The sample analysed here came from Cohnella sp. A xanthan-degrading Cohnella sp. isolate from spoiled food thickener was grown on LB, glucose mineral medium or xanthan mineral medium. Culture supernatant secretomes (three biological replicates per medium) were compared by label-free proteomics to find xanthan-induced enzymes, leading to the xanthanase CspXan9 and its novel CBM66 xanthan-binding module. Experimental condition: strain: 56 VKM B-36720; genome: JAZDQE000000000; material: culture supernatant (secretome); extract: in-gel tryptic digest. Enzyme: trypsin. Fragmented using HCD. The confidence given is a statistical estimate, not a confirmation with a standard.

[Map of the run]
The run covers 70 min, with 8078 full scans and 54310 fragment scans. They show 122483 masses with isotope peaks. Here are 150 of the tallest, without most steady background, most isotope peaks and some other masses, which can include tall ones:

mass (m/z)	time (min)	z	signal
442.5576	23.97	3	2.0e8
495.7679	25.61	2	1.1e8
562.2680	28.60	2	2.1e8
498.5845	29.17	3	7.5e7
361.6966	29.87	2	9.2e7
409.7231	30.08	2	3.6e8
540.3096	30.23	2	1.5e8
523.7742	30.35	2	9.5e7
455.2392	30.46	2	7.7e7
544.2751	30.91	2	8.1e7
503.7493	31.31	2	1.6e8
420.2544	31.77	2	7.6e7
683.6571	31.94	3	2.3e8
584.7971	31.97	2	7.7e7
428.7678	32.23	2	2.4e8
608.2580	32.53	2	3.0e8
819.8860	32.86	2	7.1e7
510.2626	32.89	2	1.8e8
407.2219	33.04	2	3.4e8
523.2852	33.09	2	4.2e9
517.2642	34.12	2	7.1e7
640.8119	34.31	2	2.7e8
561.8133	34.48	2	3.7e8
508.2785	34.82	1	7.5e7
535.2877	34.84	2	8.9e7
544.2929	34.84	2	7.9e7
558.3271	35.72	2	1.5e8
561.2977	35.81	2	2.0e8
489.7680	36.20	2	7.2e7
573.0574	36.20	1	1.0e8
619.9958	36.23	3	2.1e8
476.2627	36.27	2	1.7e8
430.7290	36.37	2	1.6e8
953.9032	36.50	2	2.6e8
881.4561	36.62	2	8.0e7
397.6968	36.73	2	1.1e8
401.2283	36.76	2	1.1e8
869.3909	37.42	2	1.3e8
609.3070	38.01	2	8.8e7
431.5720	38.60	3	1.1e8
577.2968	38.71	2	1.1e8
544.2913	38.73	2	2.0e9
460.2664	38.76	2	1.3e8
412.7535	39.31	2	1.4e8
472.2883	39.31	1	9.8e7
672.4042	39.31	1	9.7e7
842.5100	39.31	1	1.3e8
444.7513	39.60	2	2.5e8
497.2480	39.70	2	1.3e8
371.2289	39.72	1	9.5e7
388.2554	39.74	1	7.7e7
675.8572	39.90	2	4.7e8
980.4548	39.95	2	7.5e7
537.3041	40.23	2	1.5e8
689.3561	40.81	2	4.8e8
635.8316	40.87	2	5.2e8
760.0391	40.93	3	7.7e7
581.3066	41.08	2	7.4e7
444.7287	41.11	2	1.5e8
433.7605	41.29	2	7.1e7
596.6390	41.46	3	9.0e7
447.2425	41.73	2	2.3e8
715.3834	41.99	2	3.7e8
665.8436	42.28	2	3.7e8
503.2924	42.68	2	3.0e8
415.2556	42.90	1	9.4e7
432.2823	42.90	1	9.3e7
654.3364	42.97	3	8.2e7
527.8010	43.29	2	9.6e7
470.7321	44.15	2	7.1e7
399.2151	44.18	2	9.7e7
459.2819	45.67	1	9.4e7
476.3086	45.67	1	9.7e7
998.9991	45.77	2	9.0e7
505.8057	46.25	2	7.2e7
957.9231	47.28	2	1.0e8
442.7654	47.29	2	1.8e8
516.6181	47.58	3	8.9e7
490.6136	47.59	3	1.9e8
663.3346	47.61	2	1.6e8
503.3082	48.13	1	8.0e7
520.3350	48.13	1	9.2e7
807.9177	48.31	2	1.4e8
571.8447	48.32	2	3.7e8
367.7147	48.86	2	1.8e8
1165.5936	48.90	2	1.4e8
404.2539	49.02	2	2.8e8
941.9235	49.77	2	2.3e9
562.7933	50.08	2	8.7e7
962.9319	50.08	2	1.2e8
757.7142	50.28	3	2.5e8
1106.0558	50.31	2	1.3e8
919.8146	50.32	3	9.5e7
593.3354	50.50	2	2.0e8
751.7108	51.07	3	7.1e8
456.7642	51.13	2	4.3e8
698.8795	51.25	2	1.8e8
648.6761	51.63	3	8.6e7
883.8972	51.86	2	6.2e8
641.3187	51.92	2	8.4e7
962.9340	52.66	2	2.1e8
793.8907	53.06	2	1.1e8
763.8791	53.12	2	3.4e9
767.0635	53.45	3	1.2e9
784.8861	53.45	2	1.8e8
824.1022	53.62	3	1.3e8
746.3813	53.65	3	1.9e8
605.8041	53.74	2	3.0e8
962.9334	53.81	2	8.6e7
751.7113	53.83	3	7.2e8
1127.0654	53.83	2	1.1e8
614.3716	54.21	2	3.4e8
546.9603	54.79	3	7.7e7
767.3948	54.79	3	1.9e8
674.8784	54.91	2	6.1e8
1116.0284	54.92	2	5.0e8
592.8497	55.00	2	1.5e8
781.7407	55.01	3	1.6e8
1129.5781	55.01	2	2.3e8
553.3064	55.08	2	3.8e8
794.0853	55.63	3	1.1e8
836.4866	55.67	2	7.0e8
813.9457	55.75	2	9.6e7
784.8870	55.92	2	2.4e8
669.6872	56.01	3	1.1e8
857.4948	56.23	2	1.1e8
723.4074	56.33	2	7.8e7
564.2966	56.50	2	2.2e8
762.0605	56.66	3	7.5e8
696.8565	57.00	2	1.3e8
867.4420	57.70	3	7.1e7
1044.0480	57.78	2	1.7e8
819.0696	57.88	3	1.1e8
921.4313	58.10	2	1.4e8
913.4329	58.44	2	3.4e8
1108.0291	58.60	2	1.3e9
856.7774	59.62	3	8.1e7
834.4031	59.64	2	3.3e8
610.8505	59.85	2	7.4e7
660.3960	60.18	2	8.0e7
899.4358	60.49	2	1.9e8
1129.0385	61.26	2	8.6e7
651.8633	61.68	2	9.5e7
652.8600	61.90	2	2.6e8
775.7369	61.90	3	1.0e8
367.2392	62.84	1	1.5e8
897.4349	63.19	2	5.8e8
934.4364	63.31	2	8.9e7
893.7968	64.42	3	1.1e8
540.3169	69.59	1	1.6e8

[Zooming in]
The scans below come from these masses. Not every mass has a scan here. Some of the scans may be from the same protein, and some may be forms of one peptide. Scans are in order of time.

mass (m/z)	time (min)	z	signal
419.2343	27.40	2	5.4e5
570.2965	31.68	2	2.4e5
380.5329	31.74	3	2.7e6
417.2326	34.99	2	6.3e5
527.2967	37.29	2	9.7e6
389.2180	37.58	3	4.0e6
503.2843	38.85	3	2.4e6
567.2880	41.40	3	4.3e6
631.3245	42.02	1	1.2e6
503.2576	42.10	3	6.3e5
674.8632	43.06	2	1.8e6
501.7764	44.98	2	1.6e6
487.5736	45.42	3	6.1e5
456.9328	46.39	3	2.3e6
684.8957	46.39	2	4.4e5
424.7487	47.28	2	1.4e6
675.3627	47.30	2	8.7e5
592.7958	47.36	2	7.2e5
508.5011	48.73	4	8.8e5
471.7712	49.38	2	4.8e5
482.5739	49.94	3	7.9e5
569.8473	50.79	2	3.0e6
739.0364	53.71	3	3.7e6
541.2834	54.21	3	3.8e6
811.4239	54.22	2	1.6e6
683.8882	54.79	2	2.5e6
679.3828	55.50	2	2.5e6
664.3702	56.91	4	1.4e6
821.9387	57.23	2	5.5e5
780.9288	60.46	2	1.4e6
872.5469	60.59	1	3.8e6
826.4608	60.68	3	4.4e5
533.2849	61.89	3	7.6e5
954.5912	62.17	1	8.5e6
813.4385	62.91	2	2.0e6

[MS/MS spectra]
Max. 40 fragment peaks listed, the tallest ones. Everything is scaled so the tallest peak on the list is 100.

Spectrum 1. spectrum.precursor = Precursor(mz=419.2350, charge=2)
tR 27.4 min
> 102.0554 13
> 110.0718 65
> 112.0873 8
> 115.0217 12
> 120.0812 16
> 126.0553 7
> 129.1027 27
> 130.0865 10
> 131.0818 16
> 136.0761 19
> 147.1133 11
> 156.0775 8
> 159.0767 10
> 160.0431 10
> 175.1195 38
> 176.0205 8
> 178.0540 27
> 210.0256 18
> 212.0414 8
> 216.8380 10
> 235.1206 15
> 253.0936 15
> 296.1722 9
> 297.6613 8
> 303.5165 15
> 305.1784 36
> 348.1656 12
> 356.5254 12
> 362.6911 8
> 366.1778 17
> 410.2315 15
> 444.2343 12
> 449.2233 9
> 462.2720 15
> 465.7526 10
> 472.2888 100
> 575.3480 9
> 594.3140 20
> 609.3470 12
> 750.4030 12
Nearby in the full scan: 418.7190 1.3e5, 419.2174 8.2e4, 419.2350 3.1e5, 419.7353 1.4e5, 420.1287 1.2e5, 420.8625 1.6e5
Interpretation: LDHPSIR
Estimated confidence: 0.98
From: Ribose-phosphate pyrophosphokinase (prs, A0ABT6TR82, Cohnella hashimotonis)
Fragment ions:
m/z 175.1195: y1+
m/z 472.2888: y4+
m/z 609.3470: y5+
m/z 305.1784: y5++
m/z 362.6911: y6++
m/z 366.1778: b3+
m/z 296.1722: y5-H2O++
m/z 348.1656: b3-H2O+
m/z 410.2315: precursor-H2O++
m/z 235.1206: internal HP
m/z 253.0936: internal DH
m/z 110.0718: imm H
m/z 112.0873: imm R-NH3

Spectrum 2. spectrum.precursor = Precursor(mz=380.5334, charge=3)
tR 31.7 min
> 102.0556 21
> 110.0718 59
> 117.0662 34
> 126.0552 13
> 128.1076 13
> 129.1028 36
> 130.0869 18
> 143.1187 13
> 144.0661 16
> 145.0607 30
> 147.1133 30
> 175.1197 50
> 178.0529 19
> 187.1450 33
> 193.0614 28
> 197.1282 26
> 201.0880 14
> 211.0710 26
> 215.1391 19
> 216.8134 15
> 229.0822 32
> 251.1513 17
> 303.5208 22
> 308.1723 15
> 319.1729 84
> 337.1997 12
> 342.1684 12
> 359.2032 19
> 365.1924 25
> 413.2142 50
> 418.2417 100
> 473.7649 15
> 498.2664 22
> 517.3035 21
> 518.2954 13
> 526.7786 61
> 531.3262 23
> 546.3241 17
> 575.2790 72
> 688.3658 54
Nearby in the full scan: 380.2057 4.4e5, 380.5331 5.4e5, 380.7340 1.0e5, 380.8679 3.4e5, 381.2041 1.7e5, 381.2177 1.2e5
Interpretation: SGGLHLSESPR
Estimated confidence: 0.99
From: Dihydrolipoamide acetyltransferase component of pyruvate dehydrogenase complex (KB449_10450, A0ABT6TGE0, Cohnella hashimotonis)
Fragment ions:
m/z 175.1197: y1+
m/z 359.2032: y3+
m/z 575.2790: y5+
m/z 688.3658: y6+
m/z 413.2142: y7++
m/z 498.2664: y9++
m/z 526.7786: y10++
m/z 145.0607: b2+
m/z 117.0662: a2+
m/z 308.1723: internal GLH
m/z 365.1924: internal GGLH
m/z 102.0556: imm E
m/z 110.0718: imm H

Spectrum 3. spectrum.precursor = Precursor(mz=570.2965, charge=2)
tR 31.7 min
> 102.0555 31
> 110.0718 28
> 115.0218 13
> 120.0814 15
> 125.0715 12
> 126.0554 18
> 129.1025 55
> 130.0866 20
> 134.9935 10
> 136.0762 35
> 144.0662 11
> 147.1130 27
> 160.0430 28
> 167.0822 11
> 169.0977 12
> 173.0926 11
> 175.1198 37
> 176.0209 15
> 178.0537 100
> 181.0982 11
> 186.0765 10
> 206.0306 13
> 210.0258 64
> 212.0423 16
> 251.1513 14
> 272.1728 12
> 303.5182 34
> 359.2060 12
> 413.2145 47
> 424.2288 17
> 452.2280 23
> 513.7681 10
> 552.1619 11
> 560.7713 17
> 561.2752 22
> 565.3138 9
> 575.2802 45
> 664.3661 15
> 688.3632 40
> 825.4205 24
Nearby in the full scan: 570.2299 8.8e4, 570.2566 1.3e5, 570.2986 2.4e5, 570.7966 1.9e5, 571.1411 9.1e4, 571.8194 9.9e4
Same neutral mass as scan 2, in a different charge state and at about the same time. Recurring here: that scan's y1+, y3+, y5+, y6+ and y7++.
Interpretation: SGGLHLSESPR
Estimated confidence: 0.99
From: Dihydrolipoamide acetyltransferase component of pyruvate dehydrogenase complex (KB449_10450, A0ABT6TGE0, Cohnella hashimotonis)
Fragment ions:
m/z 175.1198: y1+
m/z 272.1728: y2+
m/z 359.2060: y3+
m/z 575.2802: y5+
m/z 688.3632: y6+
m/z 825.4205: y7+
m/z 413.2145: y7++
m/z 452.2280: b5+
m/z 565.3138: b6+
m/z 424.2288: a5+
m/z 102.0555: imm E
m/z 110.0718: imm H

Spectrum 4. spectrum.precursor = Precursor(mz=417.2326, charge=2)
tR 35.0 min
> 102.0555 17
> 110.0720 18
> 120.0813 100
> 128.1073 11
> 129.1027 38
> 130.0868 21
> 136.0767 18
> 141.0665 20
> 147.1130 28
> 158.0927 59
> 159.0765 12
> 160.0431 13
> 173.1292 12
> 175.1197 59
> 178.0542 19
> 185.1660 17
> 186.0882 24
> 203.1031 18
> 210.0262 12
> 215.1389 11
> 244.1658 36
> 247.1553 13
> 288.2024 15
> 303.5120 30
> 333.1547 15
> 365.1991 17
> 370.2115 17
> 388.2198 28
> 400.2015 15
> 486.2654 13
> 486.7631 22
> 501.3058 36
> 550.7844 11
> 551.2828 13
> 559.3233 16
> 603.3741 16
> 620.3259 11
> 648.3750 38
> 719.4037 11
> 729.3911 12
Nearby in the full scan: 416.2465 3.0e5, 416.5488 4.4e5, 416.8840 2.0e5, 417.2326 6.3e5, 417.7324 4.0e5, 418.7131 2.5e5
Interpretation: NAFIGSPK
Estimated confidence: 0.99
From: NAD kinase (nadK, A0ABT6TBL4, Cohnella hashimotonis)
Fragment ions:
m/z 147.1130: y1+
m/z 244.1658: y2+
m/z 388.2198: y4+
m/z 501.3058: y5+
m/z 648.3750: y6+
m/z 719.4037: y7+
m/z 186.0882: b2+
m/z 333.1547: b3+
m/z 129.1027: y1-H2O+
m/z 130.0868: y1-NH3+
m/z 370.2115: y4-H2O+
m/z 158.0927: a2+
m/z 120.0813: imm F

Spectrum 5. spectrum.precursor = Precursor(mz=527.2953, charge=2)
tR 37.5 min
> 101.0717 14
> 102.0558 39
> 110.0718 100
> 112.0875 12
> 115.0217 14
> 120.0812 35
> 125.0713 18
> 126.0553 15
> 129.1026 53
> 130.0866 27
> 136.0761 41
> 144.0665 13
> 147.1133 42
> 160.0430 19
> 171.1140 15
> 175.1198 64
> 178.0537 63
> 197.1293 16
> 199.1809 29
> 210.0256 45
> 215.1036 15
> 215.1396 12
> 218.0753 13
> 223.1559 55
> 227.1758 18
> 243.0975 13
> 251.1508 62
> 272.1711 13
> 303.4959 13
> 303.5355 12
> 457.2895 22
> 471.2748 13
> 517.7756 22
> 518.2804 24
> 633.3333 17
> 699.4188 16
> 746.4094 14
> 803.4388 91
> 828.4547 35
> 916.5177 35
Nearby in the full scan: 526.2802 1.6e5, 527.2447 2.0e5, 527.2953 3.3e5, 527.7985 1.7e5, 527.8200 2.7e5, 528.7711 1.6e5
Interpretation: HLGISIGSNR
Estimated confidence: 0.99
From: Aldo/keto reductase (KB449_12090, A0ABT6TFU5, Cohnella hashimotonis)
Fragment ions:
m/z 175.1198: y1+
m/z 633.3333: y6+
m/z 746.4094: y7+
m/z 803.4388: y8+
m/z 916.5177: y9+
m/z 251.1508: b2+
m/z 223.1559: a2+
m/z 110.0718: imm H
m/z 112.0875: imm R-NH3

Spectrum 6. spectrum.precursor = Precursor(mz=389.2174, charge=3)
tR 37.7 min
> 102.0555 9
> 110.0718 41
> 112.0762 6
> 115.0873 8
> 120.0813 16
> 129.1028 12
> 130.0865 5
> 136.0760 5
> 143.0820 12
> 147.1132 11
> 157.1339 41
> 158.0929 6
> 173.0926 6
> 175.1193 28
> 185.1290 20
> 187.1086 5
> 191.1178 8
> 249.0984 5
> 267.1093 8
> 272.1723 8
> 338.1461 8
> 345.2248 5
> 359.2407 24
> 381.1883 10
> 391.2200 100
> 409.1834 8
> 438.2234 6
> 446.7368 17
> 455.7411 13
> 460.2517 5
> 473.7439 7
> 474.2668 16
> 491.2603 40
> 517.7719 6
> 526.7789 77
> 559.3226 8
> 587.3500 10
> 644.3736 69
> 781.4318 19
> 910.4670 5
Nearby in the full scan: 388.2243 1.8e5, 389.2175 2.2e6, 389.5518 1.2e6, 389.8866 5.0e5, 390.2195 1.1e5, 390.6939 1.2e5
Interpretation: LAAEHGIDLAR
Estimated confidence: 0.99
From: Dihydrolipoamide acetyltransferase component of pyruvate dehydrogenase complex (KB449_10450, A0ABT6TGE0, Cohnella hashimotonis)
Fragment ions:
m/z 175.1193: y1+
m/z 359.2407: y3+
m/z 474.2668: y4+
m/z 587.3500: y5+
m/z 644.3736: y6+
m/z 781.4318: y7+
m/z 391.2200: y7++
m/z 910.4670: y8+
m/z 455.7411: y8++
m/z 491.2603: y9++
m/z 526.7789: y10++
m/z 185.1290: b2+
m/z 158.0929: y1-NH3+
m/z 446.7368: y8-H2O++
m/z 517.7719: y10-H2O++
m/z 157.1339: a2+
m/z 115.0873: internal AA-CO
m/z 143.0820: internal AA
m/z 249.0984: internal EH-H2O
m/z 267.1093: internal EH
m/z 338.1461: internal AEH
m/z 409.1834: internal AAEH
m/z 102.0555: imm E
m/z 110.0718: imm H

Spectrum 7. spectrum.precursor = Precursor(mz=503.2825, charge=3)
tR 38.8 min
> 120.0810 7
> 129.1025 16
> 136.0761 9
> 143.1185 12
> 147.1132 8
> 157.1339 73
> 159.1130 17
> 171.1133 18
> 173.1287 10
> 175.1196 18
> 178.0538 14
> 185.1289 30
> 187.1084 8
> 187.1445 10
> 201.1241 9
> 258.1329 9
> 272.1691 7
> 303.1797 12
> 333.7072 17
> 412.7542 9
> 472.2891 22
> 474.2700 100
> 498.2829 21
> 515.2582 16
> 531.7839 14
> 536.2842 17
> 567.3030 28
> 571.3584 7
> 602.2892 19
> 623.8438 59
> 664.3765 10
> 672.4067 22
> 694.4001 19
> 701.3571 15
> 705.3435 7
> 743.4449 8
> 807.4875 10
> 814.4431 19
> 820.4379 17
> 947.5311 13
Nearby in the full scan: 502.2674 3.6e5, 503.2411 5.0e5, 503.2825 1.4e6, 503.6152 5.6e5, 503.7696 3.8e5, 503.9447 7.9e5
Interpretation: NIRNPVIVSPDAGR
Estimated confidence: 0.99
From: Ribose-phosphate pyrophosphokinase (prs, A0ABT6TR82, Cohnella hashimotonis)
Fragment ions:
m/z 175.1196: y1+
m/z 303.1797: y3+
m/z 515.2582: y5+
m/z 258.1329: y5++
m/z 602.2892: y6+
m/z 701.3571: y7+
m/z 814.4431: y8+
m/z 498.2829: b4+
m/z 694.4001: b6+
m/z 807.4875: b7+

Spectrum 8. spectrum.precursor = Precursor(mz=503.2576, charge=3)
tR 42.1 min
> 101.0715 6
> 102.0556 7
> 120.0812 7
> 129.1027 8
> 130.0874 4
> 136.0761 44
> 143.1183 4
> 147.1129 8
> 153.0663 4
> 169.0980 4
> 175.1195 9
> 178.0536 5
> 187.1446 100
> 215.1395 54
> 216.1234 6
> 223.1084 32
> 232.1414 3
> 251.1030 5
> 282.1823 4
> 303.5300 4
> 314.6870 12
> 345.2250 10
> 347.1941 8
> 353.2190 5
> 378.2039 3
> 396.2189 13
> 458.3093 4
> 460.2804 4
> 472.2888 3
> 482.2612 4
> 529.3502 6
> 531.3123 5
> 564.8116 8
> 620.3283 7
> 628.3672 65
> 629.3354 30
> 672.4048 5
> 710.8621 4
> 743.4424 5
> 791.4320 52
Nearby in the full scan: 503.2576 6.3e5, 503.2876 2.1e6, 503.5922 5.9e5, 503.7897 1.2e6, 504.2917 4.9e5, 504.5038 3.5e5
Interpretation: none found

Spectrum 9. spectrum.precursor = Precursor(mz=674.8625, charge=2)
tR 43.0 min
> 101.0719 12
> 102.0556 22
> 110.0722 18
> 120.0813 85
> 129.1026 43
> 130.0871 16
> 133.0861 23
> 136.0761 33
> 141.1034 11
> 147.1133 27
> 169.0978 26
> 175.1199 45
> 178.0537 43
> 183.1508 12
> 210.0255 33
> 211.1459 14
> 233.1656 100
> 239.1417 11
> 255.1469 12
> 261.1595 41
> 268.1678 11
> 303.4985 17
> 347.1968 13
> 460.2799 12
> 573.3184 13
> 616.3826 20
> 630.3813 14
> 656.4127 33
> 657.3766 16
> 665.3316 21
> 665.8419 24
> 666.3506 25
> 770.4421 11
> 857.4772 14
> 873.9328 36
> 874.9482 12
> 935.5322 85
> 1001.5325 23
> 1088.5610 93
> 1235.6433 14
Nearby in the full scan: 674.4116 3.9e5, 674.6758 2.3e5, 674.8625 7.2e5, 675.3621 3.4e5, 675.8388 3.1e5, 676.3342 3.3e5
Interpretation: IFSGSSNPVLAEK
Estimated confidence: 0.99
From: Ribose-phosphate pyrophosphokinase (prs, A0ABT6TR82, Cohnella hashimotonis)
Fragment ions:
m/z 147.1133: y1+
m/z 347.1968: y3+
m/z 460.2799: y4+
m/z 656.4127: y6+
m/z 770.4421: y7+
m/z 857.4772: y8+
m/z 1001.5325: y10+
m/z 1088.5610: y11+
m/z 1235.6433: y12+
m/z 261.1595: b2+
m/z 129.1026: y1-H2O+
m/z 130.0871: y1-NH3+
m/z 233.1656: a2+
m/z 666.3506: precursor-NH3++
m/z 102.0556: imm E
m/z 120.0813: imm F

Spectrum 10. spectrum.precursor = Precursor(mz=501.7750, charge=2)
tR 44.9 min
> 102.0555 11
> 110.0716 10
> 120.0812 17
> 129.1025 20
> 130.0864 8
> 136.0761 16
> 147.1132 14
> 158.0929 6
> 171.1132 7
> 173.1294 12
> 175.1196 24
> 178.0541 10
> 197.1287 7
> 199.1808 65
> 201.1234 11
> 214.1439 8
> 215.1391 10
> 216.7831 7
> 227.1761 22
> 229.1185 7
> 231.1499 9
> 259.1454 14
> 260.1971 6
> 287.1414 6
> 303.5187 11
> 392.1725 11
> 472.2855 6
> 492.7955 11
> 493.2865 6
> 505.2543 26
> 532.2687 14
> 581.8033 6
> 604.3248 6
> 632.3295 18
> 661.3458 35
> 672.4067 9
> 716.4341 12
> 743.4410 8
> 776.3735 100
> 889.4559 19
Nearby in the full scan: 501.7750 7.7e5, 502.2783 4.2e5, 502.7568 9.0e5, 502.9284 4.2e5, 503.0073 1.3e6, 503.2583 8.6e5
Interpretation: ILDGVIC(cam)GR
Estimated confidence: 0.99
From: Dihydrolipoamide acetyltransferase component of pyruvate dehydrogenase complex (KB449_10450, A0ABT6TGE0, Cohnella hashimotonis)
Fragment ions:
m/z 175.1196: y1+
m/z 392.1725: y3+
m/z 505.2543: y4+
m/z 604.3248: y5+
m/z 661.3458: y6+
m/z 776.3735: y7+
m/z 889.4559: y8+
m/z 227.1761: b2+
m/z 158.0929: y1-NH3+
m/z 199.1808: a2+
m/z 201.1234: internal LD-CO
m/z 229.1185: internal LD

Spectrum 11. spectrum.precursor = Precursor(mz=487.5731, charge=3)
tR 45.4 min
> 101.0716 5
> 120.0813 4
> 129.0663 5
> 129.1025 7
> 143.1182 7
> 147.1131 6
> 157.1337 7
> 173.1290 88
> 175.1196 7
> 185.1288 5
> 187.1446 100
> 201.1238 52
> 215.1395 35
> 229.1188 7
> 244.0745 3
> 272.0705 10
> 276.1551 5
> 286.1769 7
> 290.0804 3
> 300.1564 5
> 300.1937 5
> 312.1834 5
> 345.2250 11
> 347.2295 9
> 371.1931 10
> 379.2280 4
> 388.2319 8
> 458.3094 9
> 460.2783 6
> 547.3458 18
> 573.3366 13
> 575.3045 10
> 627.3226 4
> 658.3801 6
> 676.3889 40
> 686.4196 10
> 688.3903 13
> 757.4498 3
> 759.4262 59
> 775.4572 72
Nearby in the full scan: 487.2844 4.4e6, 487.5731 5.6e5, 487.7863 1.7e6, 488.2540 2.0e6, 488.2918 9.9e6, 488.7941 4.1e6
Interpretation: SM(ox)VNLC(cam)LSLDHR
Estimated confidence: 0.50
From: Dihydrolipoamide acetyltransferase component of pyruvate dehydrogenase complex (KB449_10450, A0ABT6TGE0, Cohnella hashimotonis), if the peptide is right
Fragment ions:
m/z 175.1196: y1+
m/z 312.1834: y2+
m/z 627.3226: y5+
Further peaks fit a co-eluting peptide: TLAIDAIEK, charge 2, m/z 487.28; its peaks: y1+ 147.1131, b2+ 215.1395, y2+ 276.1551, b3+ 286.1769, y4+ 460.2783, y5+ 575.3045, y6+ 688.3903, y7+ 759.4262

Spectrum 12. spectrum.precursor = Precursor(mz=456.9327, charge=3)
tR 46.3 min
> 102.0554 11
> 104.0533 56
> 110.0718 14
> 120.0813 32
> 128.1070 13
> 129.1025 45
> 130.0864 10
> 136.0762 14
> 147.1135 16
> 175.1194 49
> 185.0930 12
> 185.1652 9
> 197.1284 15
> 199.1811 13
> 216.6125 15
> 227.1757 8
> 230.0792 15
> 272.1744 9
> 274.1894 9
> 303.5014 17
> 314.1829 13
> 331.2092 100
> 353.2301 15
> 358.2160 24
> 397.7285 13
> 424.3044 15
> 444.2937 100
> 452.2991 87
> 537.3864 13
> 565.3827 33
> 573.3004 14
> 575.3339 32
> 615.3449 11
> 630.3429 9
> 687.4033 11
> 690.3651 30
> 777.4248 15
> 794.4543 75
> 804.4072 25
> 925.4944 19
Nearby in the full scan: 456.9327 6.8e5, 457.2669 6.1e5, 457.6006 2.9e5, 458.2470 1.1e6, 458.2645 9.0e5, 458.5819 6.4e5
Interpretation: RPVVINDMIGVR
Estimated confidence: 0.99
From: Dihydrolipoamide acetyltransferase component of pyruvate dehydrogenase complex (KB449_10450, A0ABT6TGE0, Cohnella hashimotonis)
Fragment ions:
m/z 175.1194: y1+
m/z 274.1894: y2+
m/z 331.2092: y3+
m/z 444.2937: y4+
m/z 575.3339: y5+
m/z 690.3651: y6+
m/z 804.4072: y7+
m/z 353.2301: b3+
m/z 452.2991: b4+
m/z 565.3827: b5+
m/z 794.4543: b7+
m/z 397.7285: b7++
m/z 925.4944: b8+
m/z 314.1829: y3-NH3+
m/z 777.4248: b7-NH3+
m/z 424.3044: a4+
m/z 537.3864: a5+
m/z 197.1284: internal PV
m/z 230.0792: internal ND
m/z 104.0533: imm M

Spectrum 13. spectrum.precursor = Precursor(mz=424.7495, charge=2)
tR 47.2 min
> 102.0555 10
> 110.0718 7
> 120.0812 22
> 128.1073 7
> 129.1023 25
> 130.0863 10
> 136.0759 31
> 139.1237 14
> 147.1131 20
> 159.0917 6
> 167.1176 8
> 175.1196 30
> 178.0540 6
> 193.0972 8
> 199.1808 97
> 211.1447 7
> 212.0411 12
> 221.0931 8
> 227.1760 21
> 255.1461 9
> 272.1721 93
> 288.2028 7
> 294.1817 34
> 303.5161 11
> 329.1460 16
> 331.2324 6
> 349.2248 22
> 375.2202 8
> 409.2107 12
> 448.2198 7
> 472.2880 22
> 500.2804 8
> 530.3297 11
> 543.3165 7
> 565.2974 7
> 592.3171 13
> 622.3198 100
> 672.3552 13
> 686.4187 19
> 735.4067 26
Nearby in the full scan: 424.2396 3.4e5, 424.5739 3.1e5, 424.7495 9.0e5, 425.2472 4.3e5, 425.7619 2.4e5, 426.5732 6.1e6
Interpretation: LLGGVDFK
Estimated confidence: 0.95
From: Large-conductance mechanosensitive channel (mscL, A0ABT6TNU6, Cohnella hashimotonis)
Fragment ions:
m/z 147.1131: y1+
m/z 294.1817: y2+
m/z 409.2107: y3+
m/z 565.2974: y5+
m/z 622.3198: y6+
m/z 735.4067: y7+
m/z 227.1760: b2+
m/z 129.1023: y1-H2O+
m/z 130.0863: y1-NH3+
m/z 199.1808: a2+
m/z 329.1460: internal GGVD
m/z 120.0812: imm F

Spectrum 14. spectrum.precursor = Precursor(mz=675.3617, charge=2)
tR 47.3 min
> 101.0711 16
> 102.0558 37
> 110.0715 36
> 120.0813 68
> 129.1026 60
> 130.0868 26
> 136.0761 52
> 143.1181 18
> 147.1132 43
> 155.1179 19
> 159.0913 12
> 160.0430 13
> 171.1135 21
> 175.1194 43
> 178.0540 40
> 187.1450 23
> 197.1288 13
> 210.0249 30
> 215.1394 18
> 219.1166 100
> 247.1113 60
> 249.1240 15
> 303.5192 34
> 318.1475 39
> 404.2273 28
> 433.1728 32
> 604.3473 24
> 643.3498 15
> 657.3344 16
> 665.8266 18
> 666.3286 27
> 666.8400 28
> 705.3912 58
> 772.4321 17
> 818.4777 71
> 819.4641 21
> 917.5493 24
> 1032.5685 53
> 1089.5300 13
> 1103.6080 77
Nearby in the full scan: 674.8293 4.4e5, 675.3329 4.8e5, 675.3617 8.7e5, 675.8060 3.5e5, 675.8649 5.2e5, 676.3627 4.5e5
Interpretation: M(ox)VADVLTTVGATR
Estimated confidence: 0.99
From: Ribose-phosphate pyrophosphokinase (prs, A0ABT6TR82, Cohnella hashimotonis)
Fragment ions:
m/z 175.1194: y1+
m/z 404.2273: y4+
m/z 604.3473: y6+
m/z 705.3912: y7+
m/z 818.4777: y8+
m/z 917.5493: y9+
m/z 1032.5685: y10+
m/z 1103.6080: y11+
m/z 247.1113: b2+
m/z 318.1475: b3+
m/z 433.1728: b4+
m/z 219.1166: a2+
m/z 666.8400: precursor-NH3++
m/z 143.1181: internal VA-CO
m/z 171.1135: internal VA
m/z 187.1450: internal LT-CO
m/z 197.1288: internal LT-H2O
m/z 215.1394: internal LT

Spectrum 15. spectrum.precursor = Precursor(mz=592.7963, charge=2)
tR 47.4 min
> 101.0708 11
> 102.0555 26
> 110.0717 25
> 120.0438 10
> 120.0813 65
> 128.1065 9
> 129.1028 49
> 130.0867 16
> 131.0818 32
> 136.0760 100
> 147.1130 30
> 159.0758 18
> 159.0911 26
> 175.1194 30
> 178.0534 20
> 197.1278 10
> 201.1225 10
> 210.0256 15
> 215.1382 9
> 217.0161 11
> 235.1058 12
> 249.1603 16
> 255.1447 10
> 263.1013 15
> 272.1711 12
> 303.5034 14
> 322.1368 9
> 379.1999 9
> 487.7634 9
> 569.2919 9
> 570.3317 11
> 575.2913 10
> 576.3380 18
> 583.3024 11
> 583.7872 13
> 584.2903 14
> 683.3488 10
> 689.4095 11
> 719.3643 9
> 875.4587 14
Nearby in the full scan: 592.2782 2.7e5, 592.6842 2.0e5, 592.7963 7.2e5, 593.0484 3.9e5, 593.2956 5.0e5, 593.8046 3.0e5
Interpretation: none found

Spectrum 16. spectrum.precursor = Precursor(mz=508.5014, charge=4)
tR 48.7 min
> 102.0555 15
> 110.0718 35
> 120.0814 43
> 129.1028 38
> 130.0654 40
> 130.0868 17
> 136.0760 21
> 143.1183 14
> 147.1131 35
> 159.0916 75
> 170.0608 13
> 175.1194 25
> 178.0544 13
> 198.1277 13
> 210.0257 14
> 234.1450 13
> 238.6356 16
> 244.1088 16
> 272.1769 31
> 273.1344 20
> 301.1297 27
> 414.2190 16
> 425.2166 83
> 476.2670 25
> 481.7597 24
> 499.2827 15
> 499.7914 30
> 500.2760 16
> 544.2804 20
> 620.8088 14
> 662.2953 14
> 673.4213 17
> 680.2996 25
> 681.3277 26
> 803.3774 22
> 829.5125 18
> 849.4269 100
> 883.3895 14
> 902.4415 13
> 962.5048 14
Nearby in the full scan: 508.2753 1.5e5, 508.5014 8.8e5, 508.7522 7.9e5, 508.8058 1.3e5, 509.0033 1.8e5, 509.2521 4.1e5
Interpretation: LSHN(deam)GSTANWLPAHFYSK
Estimated confidence: 0.80
From: Gfo/Idh/MocA family oxidoreductase (KB449_20865, A0ABT6TL25, Cohnella hashimotonis), if the peptide is right
Fragment ions:
m/z 147.1131: y1+
m/z 234.1450: y2+
m/z 544.2804: y4+
m/z 681.3277: y5+
m/z 849.4269: y7+
m/z 425.2166: y7++
m/z 962.5048: y8+
m/z 481.7597: y8++
m/z 883.3895: b9+
m/z 129.1028: y1-H2O+
m/z 130.0868: y1-NH3+
m/z 680.2996: b7-H2O+
m/z 273.1344: internal NW-CO
m/z 301.1297: internal NW
m/z 110.0718: imm H
m/z 120.0814: imm F
m/z 136.0760: imm Y
m/z 159.0916: imm W

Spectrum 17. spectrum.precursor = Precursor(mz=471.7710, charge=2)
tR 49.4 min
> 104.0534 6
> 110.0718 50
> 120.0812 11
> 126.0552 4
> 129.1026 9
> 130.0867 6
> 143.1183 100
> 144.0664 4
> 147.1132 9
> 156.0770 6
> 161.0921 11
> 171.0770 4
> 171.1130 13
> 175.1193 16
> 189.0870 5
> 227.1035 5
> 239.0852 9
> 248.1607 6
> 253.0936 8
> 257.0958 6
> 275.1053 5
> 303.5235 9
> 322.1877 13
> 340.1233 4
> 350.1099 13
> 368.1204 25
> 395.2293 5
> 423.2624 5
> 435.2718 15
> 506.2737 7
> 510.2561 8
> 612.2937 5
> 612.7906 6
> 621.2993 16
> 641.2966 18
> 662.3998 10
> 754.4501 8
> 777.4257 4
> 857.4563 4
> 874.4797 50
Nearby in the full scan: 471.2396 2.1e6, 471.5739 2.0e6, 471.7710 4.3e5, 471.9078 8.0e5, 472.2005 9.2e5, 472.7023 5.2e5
Interpretation: TSAFIYLK
Estimated confidence: 0.90
From: SLH domain-containing protein (KB449_13815, A0ABT6TGT6, Cohnella hashimotonis)
Fragment ions:
m/z 147.1132: y1+
m/z 423.2624: y3+
m/z 754.4501: y6+
m/z 189.0870: b2+
m/z 129.1026: y1-H2O+
m/z 130.0867: y1-NH3+
m/z 171.0770: b2-H2O+
m/z 161.0921: a2+
m/z 120.0812: imm F
Further peaks fit a co-eluting peptide: GLDDHPDNLLFR, charge 3, m/z 471.24; its peaks: b2+ 171.1130, y1+ 175.1193, y2+ 322.1877, y3+ 435.2718, y5+ 662.3998, y6+ 777.4257, y7+ 874.4797

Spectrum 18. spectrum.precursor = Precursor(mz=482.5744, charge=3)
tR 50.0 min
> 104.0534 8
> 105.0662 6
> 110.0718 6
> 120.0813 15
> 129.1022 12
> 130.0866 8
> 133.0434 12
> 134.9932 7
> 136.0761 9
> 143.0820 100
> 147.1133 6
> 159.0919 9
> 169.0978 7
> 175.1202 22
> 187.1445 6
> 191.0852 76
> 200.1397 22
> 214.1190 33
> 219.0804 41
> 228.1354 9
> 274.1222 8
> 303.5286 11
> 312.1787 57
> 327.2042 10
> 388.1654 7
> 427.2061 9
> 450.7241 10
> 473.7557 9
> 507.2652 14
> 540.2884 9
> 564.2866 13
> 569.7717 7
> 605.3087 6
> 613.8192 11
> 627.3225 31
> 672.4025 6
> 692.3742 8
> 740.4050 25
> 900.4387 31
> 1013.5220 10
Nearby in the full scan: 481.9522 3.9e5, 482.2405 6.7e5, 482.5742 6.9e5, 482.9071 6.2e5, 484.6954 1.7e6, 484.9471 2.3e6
Interpretation: SMVNLC(cam)LSLDHR as its M+1 isotope
Estimated confidence: 0.99
From: Dihydrolipoamide acetyltransferase component of pyruvate dehydrogenase complex (KB449_10450, A0ABT6TGE0, Cohnella hashimotonis)
Fragment ions:
m/z 175.1202: y1+
m/z 312.1787: y2+
m/z 427.2061: y3+
m/z 540.2884: y4+
m/z 627.3225: y5+
m/z 740.4050: y6+
m/z 900.4387: y7+
m/z 450.7241: y7++
m/z 1013.5220: y8+
m/z 507.2652: y8++
m/z 564.2866: y9++
m/z 613.8192: y10++
m/z 219.0804: b2+
m/z 605.3087: y10-NH3++
m/z 191.0852: a2+
m/z 200.1397: internal NL-CO
m/z 214.1190: internal VN
m/z 228.1354: internal NL
m/z 274.1222: internal LC(cam)
m/z 327.2042: internal VNL
m/z 388.1654: internal NLC(cam)
m/z 104.0534: imm M
m/z 110.0718: imm H
m/z 133.0434: imm C(cam)

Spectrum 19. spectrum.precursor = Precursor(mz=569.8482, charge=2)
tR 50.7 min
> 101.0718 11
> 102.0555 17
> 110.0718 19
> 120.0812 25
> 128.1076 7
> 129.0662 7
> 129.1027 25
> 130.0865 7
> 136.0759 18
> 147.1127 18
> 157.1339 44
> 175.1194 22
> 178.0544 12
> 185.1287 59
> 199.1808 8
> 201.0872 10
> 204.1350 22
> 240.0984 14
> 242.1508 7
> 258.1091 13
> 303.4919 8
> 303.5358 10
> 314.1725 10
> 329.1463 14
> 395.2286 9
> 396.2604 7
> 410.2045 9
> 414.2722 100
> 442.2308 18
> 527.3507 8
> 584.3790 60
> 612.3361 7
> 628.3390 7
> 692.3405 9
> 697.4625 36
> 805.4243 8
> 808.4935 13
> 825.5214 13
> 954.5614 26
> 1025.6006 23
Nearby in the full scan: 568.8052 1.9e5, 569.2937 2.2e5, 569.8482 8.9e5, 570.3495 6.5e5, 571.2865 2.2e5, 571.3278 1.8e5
Interpretation: IAEQLGLPLGK
Estimated confidence: 0.99
From: Ribose-phosphate pyrophosphokinase (prs, A0ABT6TR82, Cohnella hashimotonis)
Fragment ions:
m/z 147.1127: y1+
m/z 204.1350: y2+
m/z 414.2722: y4+
m/z 584.3790: y6+
m/z 697.4625: y7+
m/z 825.5214: y8+
m/z 954.5614: y9+
m/z 1025.6006: y10+
m/z 185.1287: b2+
m/z 314.1725: b3+
m/z 442.2308: b4+
m/z 612.3361: b6+
m/z 129.1027: y1-H2O+
m/z 130.0865: y1-NH3+
m/z 396.2604: y4-H2O+
m/z 808.4935: y8-NH3+
m/z 157.1339: a2+
m/z 201.0872: internal AE
m/z 240.0984: internal EQ-H2O
m/z 242.1508: internal QL
m/z 258.1091: internal EQ
m/z 329.1463: internal AEQ
m/z 101.0718: imm Q
m/z 102.0555: imm E

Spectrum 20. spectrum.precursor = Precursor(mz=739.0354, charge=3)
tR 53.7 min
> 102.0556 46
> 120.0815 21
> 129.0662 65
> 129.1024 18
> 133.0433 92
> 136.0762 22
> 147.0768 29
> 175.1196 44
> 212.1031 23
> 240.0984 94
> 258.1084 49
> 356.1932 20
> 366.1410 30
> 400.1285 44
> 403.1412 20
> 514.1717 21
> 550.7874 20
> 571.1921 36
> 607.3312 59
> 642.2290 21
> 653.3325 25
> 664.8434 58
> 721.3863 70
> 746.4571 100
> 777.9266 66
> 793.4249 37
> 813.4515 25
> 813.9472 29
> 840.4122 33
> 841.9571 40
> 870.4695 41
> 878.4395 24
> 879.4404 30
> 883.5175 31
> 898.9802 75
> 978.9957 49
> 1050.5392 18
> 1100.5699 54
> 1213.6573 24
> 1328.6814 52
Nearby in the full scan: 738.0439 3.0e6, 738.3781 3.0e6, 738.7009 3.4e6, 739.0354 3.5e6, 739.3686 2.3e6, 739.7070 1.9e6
Interpretation: EQC(cam)GGGALIDLGC(cam)HPVYLVR as its M+1 isotope
Estimated confidence: 0.99
From: Gfo/Idh/MocA family oxidoreductase (KB449_20865, A0ABT6TL25, Cohnella hashimotonis)
Fragment ions:
m/z 175.1196: y1+
m/z 746.4571: y6+
m/z 883.5175: y7+
m/z 1100.5699: y9+
m/z 550.7874: y9++
m/z 1213.6573: y10+
m/z 607.3312: y10++
m/z 1328.6814: y11+
m/z 664.8434: y11++
m/z 721.3863: y12++
m/z 777.9266: y13++
m/z 813.4515: y14++
m/z 841.9571: y15++
m/z 870.4695: y16++
m/z 898.9802: y17++
m/z 978.9957: y18++
m/z 258.1084: b2+
m/z 240.0984: b2-H2O+
m/z 400.1285: b3-H2O+
m/z 514.1717: b5-H2O+
m/z 571.1921: b6-H2O+
m/z 642.2290: b7-H2O+
m/z 102.0556: a1+
m/z 129.0662: internal GA
m/z 403.1412: internal QC(cam)GG
m/z 133.0433: imm C(cam)
m/z 136.0762: imm Y
m/z 813.9472: y14++ isotope

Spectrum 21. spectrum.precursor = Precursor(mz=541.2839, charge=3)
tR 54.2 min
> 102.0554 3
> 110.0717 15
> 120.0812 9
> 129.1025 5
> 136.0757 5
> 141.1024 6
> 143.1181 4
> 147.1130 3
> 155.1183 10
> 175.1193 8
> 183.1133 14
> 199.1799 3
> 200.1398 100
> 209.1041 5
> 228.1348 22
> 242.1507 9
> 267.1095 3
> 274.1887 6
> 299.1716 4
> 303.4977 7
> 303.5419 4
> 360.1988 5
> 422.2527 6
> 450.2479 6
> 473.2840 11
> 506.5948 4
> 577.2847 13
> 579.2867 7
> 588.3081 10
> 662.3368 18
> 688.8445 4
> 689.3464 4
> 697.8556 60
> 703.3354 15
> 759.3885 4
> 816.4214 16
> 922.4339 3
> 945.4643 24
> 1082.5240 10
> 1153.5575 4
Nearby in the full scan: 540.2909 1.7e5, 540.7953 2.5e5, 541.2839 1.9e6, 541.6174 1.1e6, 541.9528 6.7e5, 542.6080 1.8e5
Interpretation: NIAGIAHEIDDLANR
Estimated confidence: 0.99
From: Dihydrolipoamide acetyltransferase component of pyruvate dehydrogenase complex (KB449_10450, A0ABT6TGE0, Cohnella hashimotonis)
Fragment ions:
m/z 175.1193: y1+
m/z 360.1988: y3+
m/z 473.2840: y4+
m/z 588.3081: y5+
m/z 703.3354: y6+
m/z 816.4214: y7+
m/z 945.4643: y8+
m/z 1082.5240: y9+
m/z 1153.5575: y10+
m/z 577.2847: y10++
m/z 662.3368: y12++
m/z 697.8556: y13++
m/z 228.1348: b2+
m/z 299.1716: b3+
m/z 688.8445: y13-H2O++
m/z 689.3464: y13-NH3++
m/z 200.1398: a2+
m/z 209.1041: internal AH
m/z 242.1507: internal IAG
m/z 267.1095: internal HE
m/z 102.0554: imm E
m/z 110.0717: imm H

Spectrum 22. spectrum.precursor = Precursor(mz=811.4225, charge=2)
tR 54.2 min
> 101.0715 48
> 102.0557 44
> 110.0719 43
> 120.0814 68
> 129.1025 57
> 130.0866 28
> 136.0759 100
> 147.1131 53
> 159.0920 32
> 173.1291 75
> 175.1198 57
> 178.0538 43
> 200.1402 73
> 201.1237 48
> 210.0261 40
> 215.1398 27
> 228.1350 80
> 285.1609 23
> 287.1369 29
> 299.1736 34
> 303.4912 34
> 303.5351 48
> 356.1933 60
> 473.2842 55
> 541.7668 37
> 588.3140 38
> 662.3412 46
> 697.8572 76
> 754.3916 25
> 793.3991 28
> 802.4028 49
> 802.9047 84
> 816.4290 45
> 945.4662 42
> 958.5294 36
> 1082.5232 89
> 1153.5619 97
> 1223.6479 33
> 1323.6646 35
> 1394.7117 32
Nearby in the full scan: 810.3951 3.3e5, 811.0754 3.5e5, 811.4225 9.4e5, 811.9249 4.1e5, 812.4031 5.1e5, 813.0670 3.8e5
The same neutral mass as scan 21, in a different charge state and at about the same time. Shared peaks include that scan's y4+, y5+, y7+, y8+, y9+, y10+, y12++ and y13++.
Interpretation: NIAGIAHEIDDLANR
Estimated confidence: 0.99
From: Dihydrolipoamide acetyltransferase component of pyruvate dehydrogenase complex (KB449_10450, A0ABT6TGE0, Cohnella hashimotonis)
Fragment ions:
m/z 175.1198: y1+
m/z 473.2842: y4+
m/z 588.3140: y5+
m/z 816.4290: y7+
m/z 945.4662: y8+
m/z 1082.5232: y9+
m/z 541.7668: y9++
m/z 1153.5619: y10+
m/z 1323.6646: y12+
m/z 662.3412: y12++
m/z 1394.7117: y13+
m/z 697.8572: y13++
m/z 754.3916: y14++
m/z 228.1350: b2+
m/z 299.1736: b3+
m/z 356.1933: b4+
m/z 200.1402: a2+
m/z 802.9047: precursor-NH3++
m/z 102.0557: imm E
m/z 110.0719: imm H

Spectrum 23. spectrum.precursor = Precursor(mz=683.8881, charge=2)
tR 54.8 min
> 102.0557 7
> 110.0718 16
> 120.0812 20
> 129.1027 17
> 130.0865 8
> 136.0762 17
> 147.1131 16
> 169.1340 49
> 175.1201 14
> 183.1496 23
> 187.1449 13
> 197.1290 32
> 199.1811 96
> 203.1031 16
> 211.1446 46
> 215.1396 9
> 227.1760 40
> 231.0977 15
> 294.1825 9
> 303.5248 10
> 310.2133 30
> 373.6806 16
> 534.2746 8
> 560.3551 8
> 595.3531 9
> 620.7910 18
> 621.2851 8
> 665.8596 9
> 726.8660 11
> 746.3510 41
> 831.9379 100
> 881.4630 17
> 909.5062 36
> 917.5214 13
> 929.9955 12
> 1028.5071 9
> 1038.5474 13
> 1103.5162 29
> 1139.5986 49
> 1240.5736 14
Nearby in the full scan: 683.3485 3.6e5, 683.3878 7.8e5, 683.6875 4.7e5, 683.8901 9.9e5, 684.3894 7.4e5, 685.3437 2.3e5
Interpretation: IITEGGSISTLFK as its M+1 isotope
Estimated confidence: 0.99
From: Ribose-phosphate pyrophosphokinase (prs, A0ABT6TR82, Cohnella hashimotonis)
Fragment ions:
m/z 147.1131: y1+
m/z 294.1825: y2+
m/z 909.5062: y9+
m/z 1038.5474: y10+
m/z 1139.5986: y11+
m/z 227.1760: b2+
m/z 129.1027: y1-H2O+
m/z 130.0865: y1-NH3+
m/z 310.2133: b3-H2O+
m/z 199.1811: a2+
m/z 102.0557: imm E
m/z 120.0812: imm F

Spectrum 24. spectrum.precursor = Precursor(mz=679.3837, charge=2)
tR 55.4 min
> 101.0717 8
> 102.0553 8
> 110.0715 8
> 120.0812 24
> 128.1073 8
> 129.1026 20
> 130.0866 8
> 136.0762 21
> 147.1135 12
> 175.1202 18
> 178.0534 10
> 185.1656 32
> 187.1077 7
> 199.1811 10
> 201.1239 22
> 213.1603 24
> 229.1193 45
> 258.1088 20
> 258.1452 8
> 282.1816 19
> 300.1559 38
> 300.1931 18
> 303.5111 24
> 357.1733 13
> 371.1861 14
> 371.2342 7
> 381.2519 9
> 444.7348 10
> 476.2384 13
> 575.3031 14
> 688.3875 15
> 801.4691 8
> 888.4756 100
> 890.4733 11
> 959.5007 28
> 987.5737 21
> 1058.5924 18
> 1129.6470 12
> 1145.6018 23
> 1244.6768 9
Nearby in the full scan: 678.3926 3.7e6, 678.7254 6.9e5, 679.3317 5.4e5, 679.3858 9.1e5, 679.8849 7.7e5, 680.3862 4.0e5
Interpretation: VLSVAPMLAEATR
Estimated confidence: 0.90
Also possible: VISVAPMLAEATR - 0.05
Mass alone cannot separate the I and L versions.
From: Ribose-phosphate pyrophosphokinase (prs, A0ABT6TR82, Cohnella hashimotonis)
Fragment ions for the leading candidate:
m/z 175.1202: y1+
m/z 444.7348: y8++
m/z 959.5007: y9+
m/z 1145.6018: y11+
m/z 213.1603: b2+
m/z 300.1931: b3+
m/z 282.1816: b3-H2O+
m/z 381.2519: b4-H2O+
m/z 185.1656: a2+
m/z 258.1452: internal SVA
m/z 102.0553: imm E

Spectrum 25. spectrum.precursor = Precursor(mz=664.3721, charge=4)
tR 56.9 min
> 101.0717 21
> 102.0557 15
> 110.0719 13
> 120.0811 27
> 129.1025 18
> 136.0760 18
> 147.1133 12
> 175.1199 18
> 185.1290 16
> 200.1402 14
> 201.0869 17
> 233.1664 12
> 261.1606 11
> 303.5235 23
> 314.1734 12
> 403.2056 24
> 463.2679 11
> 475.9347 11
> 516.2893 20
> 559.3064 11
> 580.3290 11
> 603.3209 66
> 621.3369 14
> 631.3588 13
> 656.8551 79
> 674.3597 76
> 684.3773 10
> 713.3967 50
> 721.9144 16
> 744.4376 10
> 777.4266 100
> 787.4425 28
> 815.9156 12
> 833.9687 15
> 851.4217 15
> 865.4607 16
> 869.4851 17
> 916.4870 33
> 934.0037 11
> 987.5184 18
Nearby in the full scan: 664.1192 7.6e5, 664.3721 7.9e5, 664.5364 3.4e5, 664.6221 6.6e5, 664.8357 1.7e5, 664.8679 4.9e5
Interpretation: SVHGAILHPSLEALQIAELASINNR as its M+1 isotope
Estimated confidence: 0.99
From: NAD kinase (nadK, A0ABT6TBL4, Cohnella hashimotonis)
Fragment ions:
m/z 175.1199: y1+
m/z 403.2056: y3+
m/z 516.2893: y4+
m/z 603.3209: y5+
m/z 674.3597: y6+
m/z 787.4425: y7+
m/z 916.4870: y8+
m/z 987.5184: y9+
m/z 621.3369: b12++
m/z 656.8551: b13++
m/z 713.3967: b14++
m/z 475.9347: b14+++
m/z 777.4266: b15++
m/z 833.9687: b16++
m/z 869.4851: b17++
m/z 934.0037: b18++
m/z 684.3773: b20+++
m/z 185.1290: internal AI
m/z 201.0869: internal EA
m/z 314.1734: internal LEA
m/z 101.0717: imm Q
m/z 102.0557: imm E
m/z 110.0719: imm H

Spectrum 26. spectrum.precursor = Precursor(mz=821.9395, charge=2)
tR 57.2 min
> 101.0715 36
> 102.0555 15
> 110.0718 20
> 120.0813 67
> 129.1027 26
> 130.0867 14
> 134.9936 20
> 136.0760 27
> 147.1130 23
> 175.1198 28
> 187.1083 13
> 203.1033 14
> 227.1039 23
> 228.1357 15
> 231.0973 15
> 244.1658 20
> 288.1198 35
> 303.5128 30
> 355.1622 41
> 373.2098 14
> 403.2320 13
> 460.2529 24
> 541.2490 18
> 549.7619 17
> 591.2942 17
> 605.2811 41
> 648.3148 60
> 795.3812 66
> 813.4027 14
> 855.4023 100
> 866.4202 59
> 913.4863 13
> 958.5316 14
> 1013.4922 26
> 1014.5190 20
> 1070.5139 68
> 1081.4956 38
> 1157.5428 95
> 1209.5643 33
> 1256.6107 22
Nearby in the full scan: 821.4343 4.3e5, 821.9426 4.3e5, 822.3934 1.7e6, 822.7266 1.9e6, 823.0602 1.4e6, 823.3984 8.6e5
Interpretation: TEGINLTYM(ox)PFLVK as its M+1 isotope
Estimated confidence: 0.75
From: Dihydrolipoamide acetyltransferase component of pyruvate dehydrogenase complex (KB449_10450, A0ABT6TGE0, Cohnella hashimotonis), if the peptide is right
Fragment ions:
m/z 147.1130: y1+
m/z 913.4863: y7+
m/z 231.0973: b2+
m/z 288.1198: b3+
m/z 129.1027: y1-H2O+
m/z 130.0867: y1-NH3+
m/z 203.1033: a2+
m/z 102.0555: imm E
m/z 120.0813: imm F
m/z 136.0760: imm Y

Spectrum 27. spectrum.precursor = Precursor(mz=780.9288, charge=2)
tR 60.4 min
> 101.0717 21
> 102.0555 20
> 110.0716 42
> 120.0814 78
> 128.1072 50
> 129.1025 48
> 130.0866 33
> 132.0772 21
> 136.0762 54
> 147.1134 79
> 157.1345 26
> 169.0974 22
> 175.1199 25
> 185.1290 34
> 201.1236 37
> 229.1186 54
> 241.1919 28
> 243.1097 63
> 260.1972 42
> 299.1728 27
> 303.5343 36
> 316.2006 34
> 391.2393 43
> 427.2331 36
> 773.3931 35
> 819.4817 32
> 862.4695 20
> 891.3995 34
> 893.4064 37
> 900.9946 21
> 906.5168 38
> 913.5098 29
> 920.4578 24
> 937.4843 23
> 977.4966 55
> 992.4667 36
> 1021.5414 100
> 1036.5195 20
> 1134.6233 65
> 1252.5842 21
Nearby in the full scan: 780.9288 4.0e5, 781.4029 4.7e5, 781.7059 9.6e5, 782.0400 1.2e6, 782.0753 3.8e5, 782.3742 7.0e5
Interpretation: LANQLDSPFAIMIK
Estimated confidence: 0.99
From: Ribose-phosphate pyrophosphokinase (prs, A0ABT6TR82, Cohnella hashimotonis)
Fragment ions:
m/z 147.1134: y1+
m/z 260.1972: y2+
m/z 391.2393: y3+
m/z 819.4817: y7+
m/z 906.5168: y8+
m/z 1021.5414: y9+
m/z 1134.6233: y10+
m/z 185.1290: b2+
m/z 299.1728: b3+
m/z 427.2331: b4+
m/z 129.1025: y1-H2O+
m/z 130.0866: y1-NH3+
m/z 157.1345: a2+
m/z 201.1236: internal LD-CO
m/z 229.1186: internal LD
m/z 243.1097: internal NQ
m/z 101.0717: imm Q
m/z 120.0814: imm F

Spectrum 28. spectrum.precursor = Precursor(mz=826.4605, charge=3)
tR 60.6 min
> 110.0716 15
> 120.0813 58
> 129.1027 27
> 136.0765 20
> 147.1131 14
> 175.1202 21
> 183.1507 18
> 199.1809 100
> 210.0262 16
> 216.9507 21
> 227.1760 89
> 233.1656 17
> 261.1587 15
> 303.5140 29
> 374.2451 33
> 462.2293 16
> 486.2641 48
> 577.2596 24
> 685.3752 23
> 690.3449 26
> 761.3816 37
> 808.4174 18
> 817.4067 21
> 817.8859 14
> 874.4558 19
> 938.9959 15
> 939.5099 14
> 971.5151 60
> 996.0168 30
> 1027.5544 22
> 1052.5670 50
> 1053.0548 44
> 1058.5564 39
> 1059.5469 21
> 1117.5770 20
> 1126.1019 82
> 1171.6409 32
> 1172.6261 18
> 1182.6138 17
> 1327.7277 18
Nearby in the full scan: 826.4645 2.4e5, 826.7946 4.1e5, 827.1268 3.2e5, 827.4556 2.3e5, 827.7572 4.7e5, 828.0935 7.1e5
Interpretation: ILFLNNAINHGVLSPIALDEASR
Estimated confidence: 0.99
From: PTS system mannitol-specific EIICB component (KB449_28435, A0ABT6TPX5, Cohnella hashimotonis)
Fragment ions:
m/z 175.1202: y1+
m/z 462.2293: y4+
m/z 577.2596: y5+
m/z 690.3449: y6+
m/z 761.3816: y7+
m/z 874.4558: y8+
m/z 971.5151: y9+
m/z 486.2641: y9++
m/z 1058.5564: y10+
m/z 1171.6409: y11+
m/z 1327.7277: y13+
m/z 938.9959: y18++
m/z 996.0168: y19++
m/z 1052.5670: y20++
m/z 1126.1019: y21++
m/z 227.1760: b2+
m/z 374.2451: b3+
m/z 1117.5770: y21-NH3++
m/z 199.1809: a2+
m/z 233.1656: internal LF-CO
m/z 261.1587: internal LF
m/z 110.0716: imm H
m/z 120.0813: imm F

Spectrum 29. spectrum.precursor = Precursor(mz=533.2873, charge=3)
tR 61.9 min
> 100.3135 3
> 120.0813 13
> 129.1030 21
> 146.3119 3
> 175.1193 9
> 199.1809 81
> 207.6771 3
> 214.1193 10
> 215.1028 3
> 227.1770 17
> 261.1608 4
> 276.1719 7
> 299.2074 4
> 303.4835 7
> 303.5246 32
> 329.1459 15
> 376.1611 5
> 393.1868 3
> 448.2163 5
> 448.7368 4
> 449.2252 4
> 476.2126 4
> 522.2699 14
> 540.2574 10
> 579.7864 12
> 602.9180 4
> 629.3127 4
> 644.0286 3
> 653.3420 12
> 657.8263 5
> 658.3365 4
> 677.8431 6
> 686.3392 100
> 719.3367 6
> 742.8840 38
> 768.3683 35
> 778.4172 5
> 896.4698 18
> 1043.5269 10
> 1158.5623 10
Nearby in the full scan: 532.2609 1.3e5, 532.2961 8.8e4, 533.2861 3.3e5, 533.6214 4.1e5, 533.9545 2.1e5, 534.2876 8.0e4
Compared with scan 13, the neutral mass is about 749.36 Da heavier. Recurring here: scan 13's b2+. Shifted by that mass: scan 13's y1+ to 896.4698 (y6+ here), y2+ to 1043.5269 (y7+ here), y3+ to 1158.5623 (y8+ here).
Interpretation: LLGGVDFKDLYW(ox)R
Estimated confidence: 0.75
From: Large-conductance mechanosensitive channel (mscL, A0ABT6TNU6, Cohnella hashimotonis), if the peptide is right
Fragment ions:
m/z 175.1193: y1+
m/z 540.2574: y3+
m/z 653.3420: y4+
m/z 768.3683: y5+
m/z 896.4698: y6+
m/z 448.7368: y6++
m/z 1043.5269: y7+
m/z 522.2699: y7++
m/z 1158.5623: y8+
m/z 579.7864: y8++
m/z 629.3127: y9++
m/z 657.8263: y10++
m/z 686.3392: y11++
m/z 742.8840: y12++
m/z 227.1770: b2+
m/z 199.1809: a2+
m/z 214.1193: internal GGV
m/z 215.1028: internal VD
m/z 276.1719: internal FK
m/z 329.1459: internal GGVD
m/z 120.0813: imm F

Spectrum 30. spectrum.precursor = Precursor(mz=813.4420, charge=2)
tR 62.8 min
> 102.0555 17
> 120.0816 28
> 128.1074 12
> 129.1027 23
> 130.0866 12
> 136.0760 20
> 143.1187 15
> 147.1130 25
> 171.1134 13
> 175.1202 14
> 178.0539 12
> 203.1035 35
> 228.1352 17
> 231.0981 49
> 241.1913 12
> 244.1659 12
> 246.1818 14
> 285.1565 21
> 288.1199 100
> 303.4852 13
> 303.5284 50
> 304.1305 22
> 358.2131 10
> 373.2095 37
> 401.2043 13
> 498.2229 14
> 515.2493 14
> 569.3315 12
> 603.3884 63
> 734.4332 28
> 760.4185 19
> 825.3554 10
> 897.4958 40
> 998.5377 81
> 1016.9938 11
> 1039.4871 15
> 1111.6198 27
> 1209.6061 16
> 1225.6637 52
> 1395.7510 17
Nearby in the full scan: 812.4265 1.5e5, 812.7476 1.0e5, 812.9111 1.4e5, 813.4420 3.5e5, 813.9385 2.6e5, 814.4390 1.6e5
Interpretation: TEGINLTYMPFLVK
Estimated confidence: 0.99
From: Dihydrolipoamide acetyltransferase component of pyruvate dehydrogenase complex (KB449_10450, A0ABT6TGE0, Cohnella hashimotonis)
Fragment ions:
m/z 147.1130: y1+
m/z 246.1818: y2+
m/z 603.3884: y5+
m/z 734.4332: y6+
m/z 897.4958: y7+
m/z 998.5377: y8+
m/z 1111.6198: y9+
m/z 1225.6637: y10+
m/z 1395.7510: y12+
m/z 231.0981: b2+
m/z 288.1199: b3+
m/z 401.2043: b4+
m/z 515.2493: b5+
m/z 129.1027: y1-H2O+
m/z 130.0866: y1-NH3+
m/z 498.2229: b5-NH3+
m/z 203.1035: a2+
m/z 373.2095: a4+
m/z 143.1187: internal GI-CO
m/z 171.1134: internal GI
m/z 228.1352: internal IN
m/z 285.1565: internal GIN
m/z 358.2131: internal PFL
m/z 102.0555: imm E
m/z 120.0816: imm F
m/z 136.0760: imm Y

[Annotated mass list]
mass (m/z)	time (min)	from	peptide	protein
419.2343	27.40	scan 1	LDHPSIR	prs
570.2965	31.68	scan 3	SGGLHLSESPR	Dihydrolipoamide acetyltransferase component of pyruvate dehydrogenase complex (A0ABT6TGE0)
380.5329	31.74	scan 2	SGGLHLSESPR	Dihydrolipoamide acetyltransferase component of pyruvate dehydrogenase complex (A0ABT6TGE0)
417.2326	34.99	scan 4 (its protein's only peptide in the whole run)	NAFIGSPK	nadK (rests on one peptide)
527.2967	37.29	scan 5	HLGISIGSNR	Aldo/keto reductase (A0ABT6TFU5)
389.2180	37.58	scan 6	LAAEHGIDLAR	Dihydrolipoamide acetyltransferase component of pyruvate dehydrogenase complex (A0ABT6TGE0)
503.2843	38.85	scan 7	NIRNPVIVSPDAGR	prs
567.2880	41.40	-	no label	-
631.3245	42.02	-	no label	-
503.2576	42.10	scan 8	no label	-
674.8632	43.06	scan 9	IFSGSSNPVLAEK	prs
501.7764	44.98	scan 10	ILDGVIC(cam)GR	Dihydrolipoamide acetyltransferase component of pyruvate dehydrogenase complex (A0ABT6TGE0)
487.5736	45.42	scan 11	SM(ox)VNLC(cam)LSLDHR (uncertain)	Dihydrolipoamide acetyltransferase component of pyruvate dehydrogenase complex (A0ABT6TGE0), if the peptide is right
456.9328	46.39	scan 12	RPVVINDMIGVR	Dihydrolipoamide acetyltransferase component of pyruvate dehydrogenase complex (A0ABT6TGE0)
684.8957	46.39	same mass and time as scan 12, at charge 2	RPVVINDMIGVR	Dihydrolipoamide acetyltransferase component of pyruvate dehydrogenase complex (A0ABT6TGE0)
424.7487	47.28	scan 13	LLGGVDFK	mscL
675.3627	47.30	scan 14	M(ox)VADVLTTVGATR	prs
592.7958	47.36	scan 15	no label	-
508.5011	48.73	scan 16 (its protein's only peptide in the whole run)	LSHN(deam)GSTANWLPAHFYSK (uncertain)	Gfo/Idh/MocA family oxidoreductase (A0ABT6TL25), if the peptide is right (rests on one peptide)
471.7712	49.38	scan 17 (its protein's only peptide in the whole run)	TSAFIYLK	SLH domain-containing protein (A0ABT6TGT6) (rests on one peptide)
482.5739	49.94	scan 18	SMVNLC(cam)LSLDHR as its M+1 isotope	Dihydrolipoamide acetyltransferase component of pyruvate dehydrogenase complex (A0ABT6TGE0)
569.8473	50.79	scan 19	IAEQLGLPLGK	prs
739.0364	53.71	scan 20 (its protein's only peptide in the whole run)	EQC(cam)GGGALIDLGC(cam)HPVYLVR as its M+1 isotope	Gfo/Idh/MocA family oxidoreductase (A0ABT6TL25) (rests on one peptide)
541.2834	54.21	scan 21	NIAGIAHEIDDLANR	Dihydrolipoamide acetyltransferase component of pyruvate dehydrogenase complex (A0ABT6TGE0)
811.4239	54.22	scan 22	NIAGIAHEIDDLANR	Dihydrolipoamide acetyltransferase component of pyruvate dehydrogenase complex (A0ABT6TGE0)
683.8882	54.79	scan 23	IITEGGSISTLFK as its M+1 isotope	prs
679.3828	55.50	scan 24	VLSVAPMLAEATR	prs
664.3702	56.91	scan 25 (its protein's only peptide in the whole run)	SVHGAILHPSLEALQIAELASINNR as its M+1 isotope	nadK (rests on one peptide)
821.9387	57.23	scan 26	TEGINLTYM(ox)PFLVK as its M+1 isotope (uncertain)	Dihydrolipoamide acetyltransferase component of pyruvate dehydrogenase complex (A0ABT6TGE0), if the peptide is right
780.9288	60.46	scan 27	LANQLDSPFAIMIK	prs
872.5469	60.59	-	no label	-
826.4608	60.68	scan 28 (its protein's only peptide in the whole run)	ILFLNNAINHGVLSPIALDEASR	PTS system mannitol-specific EIICB component (A0ABT6TPX5) (rests on one peptide)
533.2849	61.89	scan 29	LLGGVDFKDLYW(ox)R (uncertain)	mscL, if the peptide is right
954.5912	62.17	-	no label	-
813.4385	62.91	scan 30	TEGINLTYMPFLVK	Dihydrolipoamide acetyltransferase component of pyruvate dehydrogenase complex (A0ABT6TGE0)

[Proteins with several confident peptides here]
- Scans 1, 7, 9, 14, 19, 23, 24 and 27: 8 peptides of Ribose-phosphate pyrophosphokinase (prs, A0ABT6TR82, Cohnella hashimotonis). These scans cover residues 8-31, 113-125, 161-174, 181-194, 261-267 and 287-312 of its 316 residues.
- Scans 2, 3, 6, 10, 12, 18, 21, 22 and 30: 7 peptides of Dihydrolipoamide acetyltransferase component of pyruvate dehydrogenase complex (KB449_10450, A0ABT6TGE0, Cohnella hashimotonis). These scans cover residues 136-146, 219-229, 296-309, 360-374 and 423-455 of its 474 residues. Scans 11 and 26 may belong here too.
- Scans 4 and 25: 2 peptides of NAD kinase (nadK, A0ABT6TBL4, Cohnella hashimotonis). These scans cover residues 164-188 and 257-264 of its 291 residues.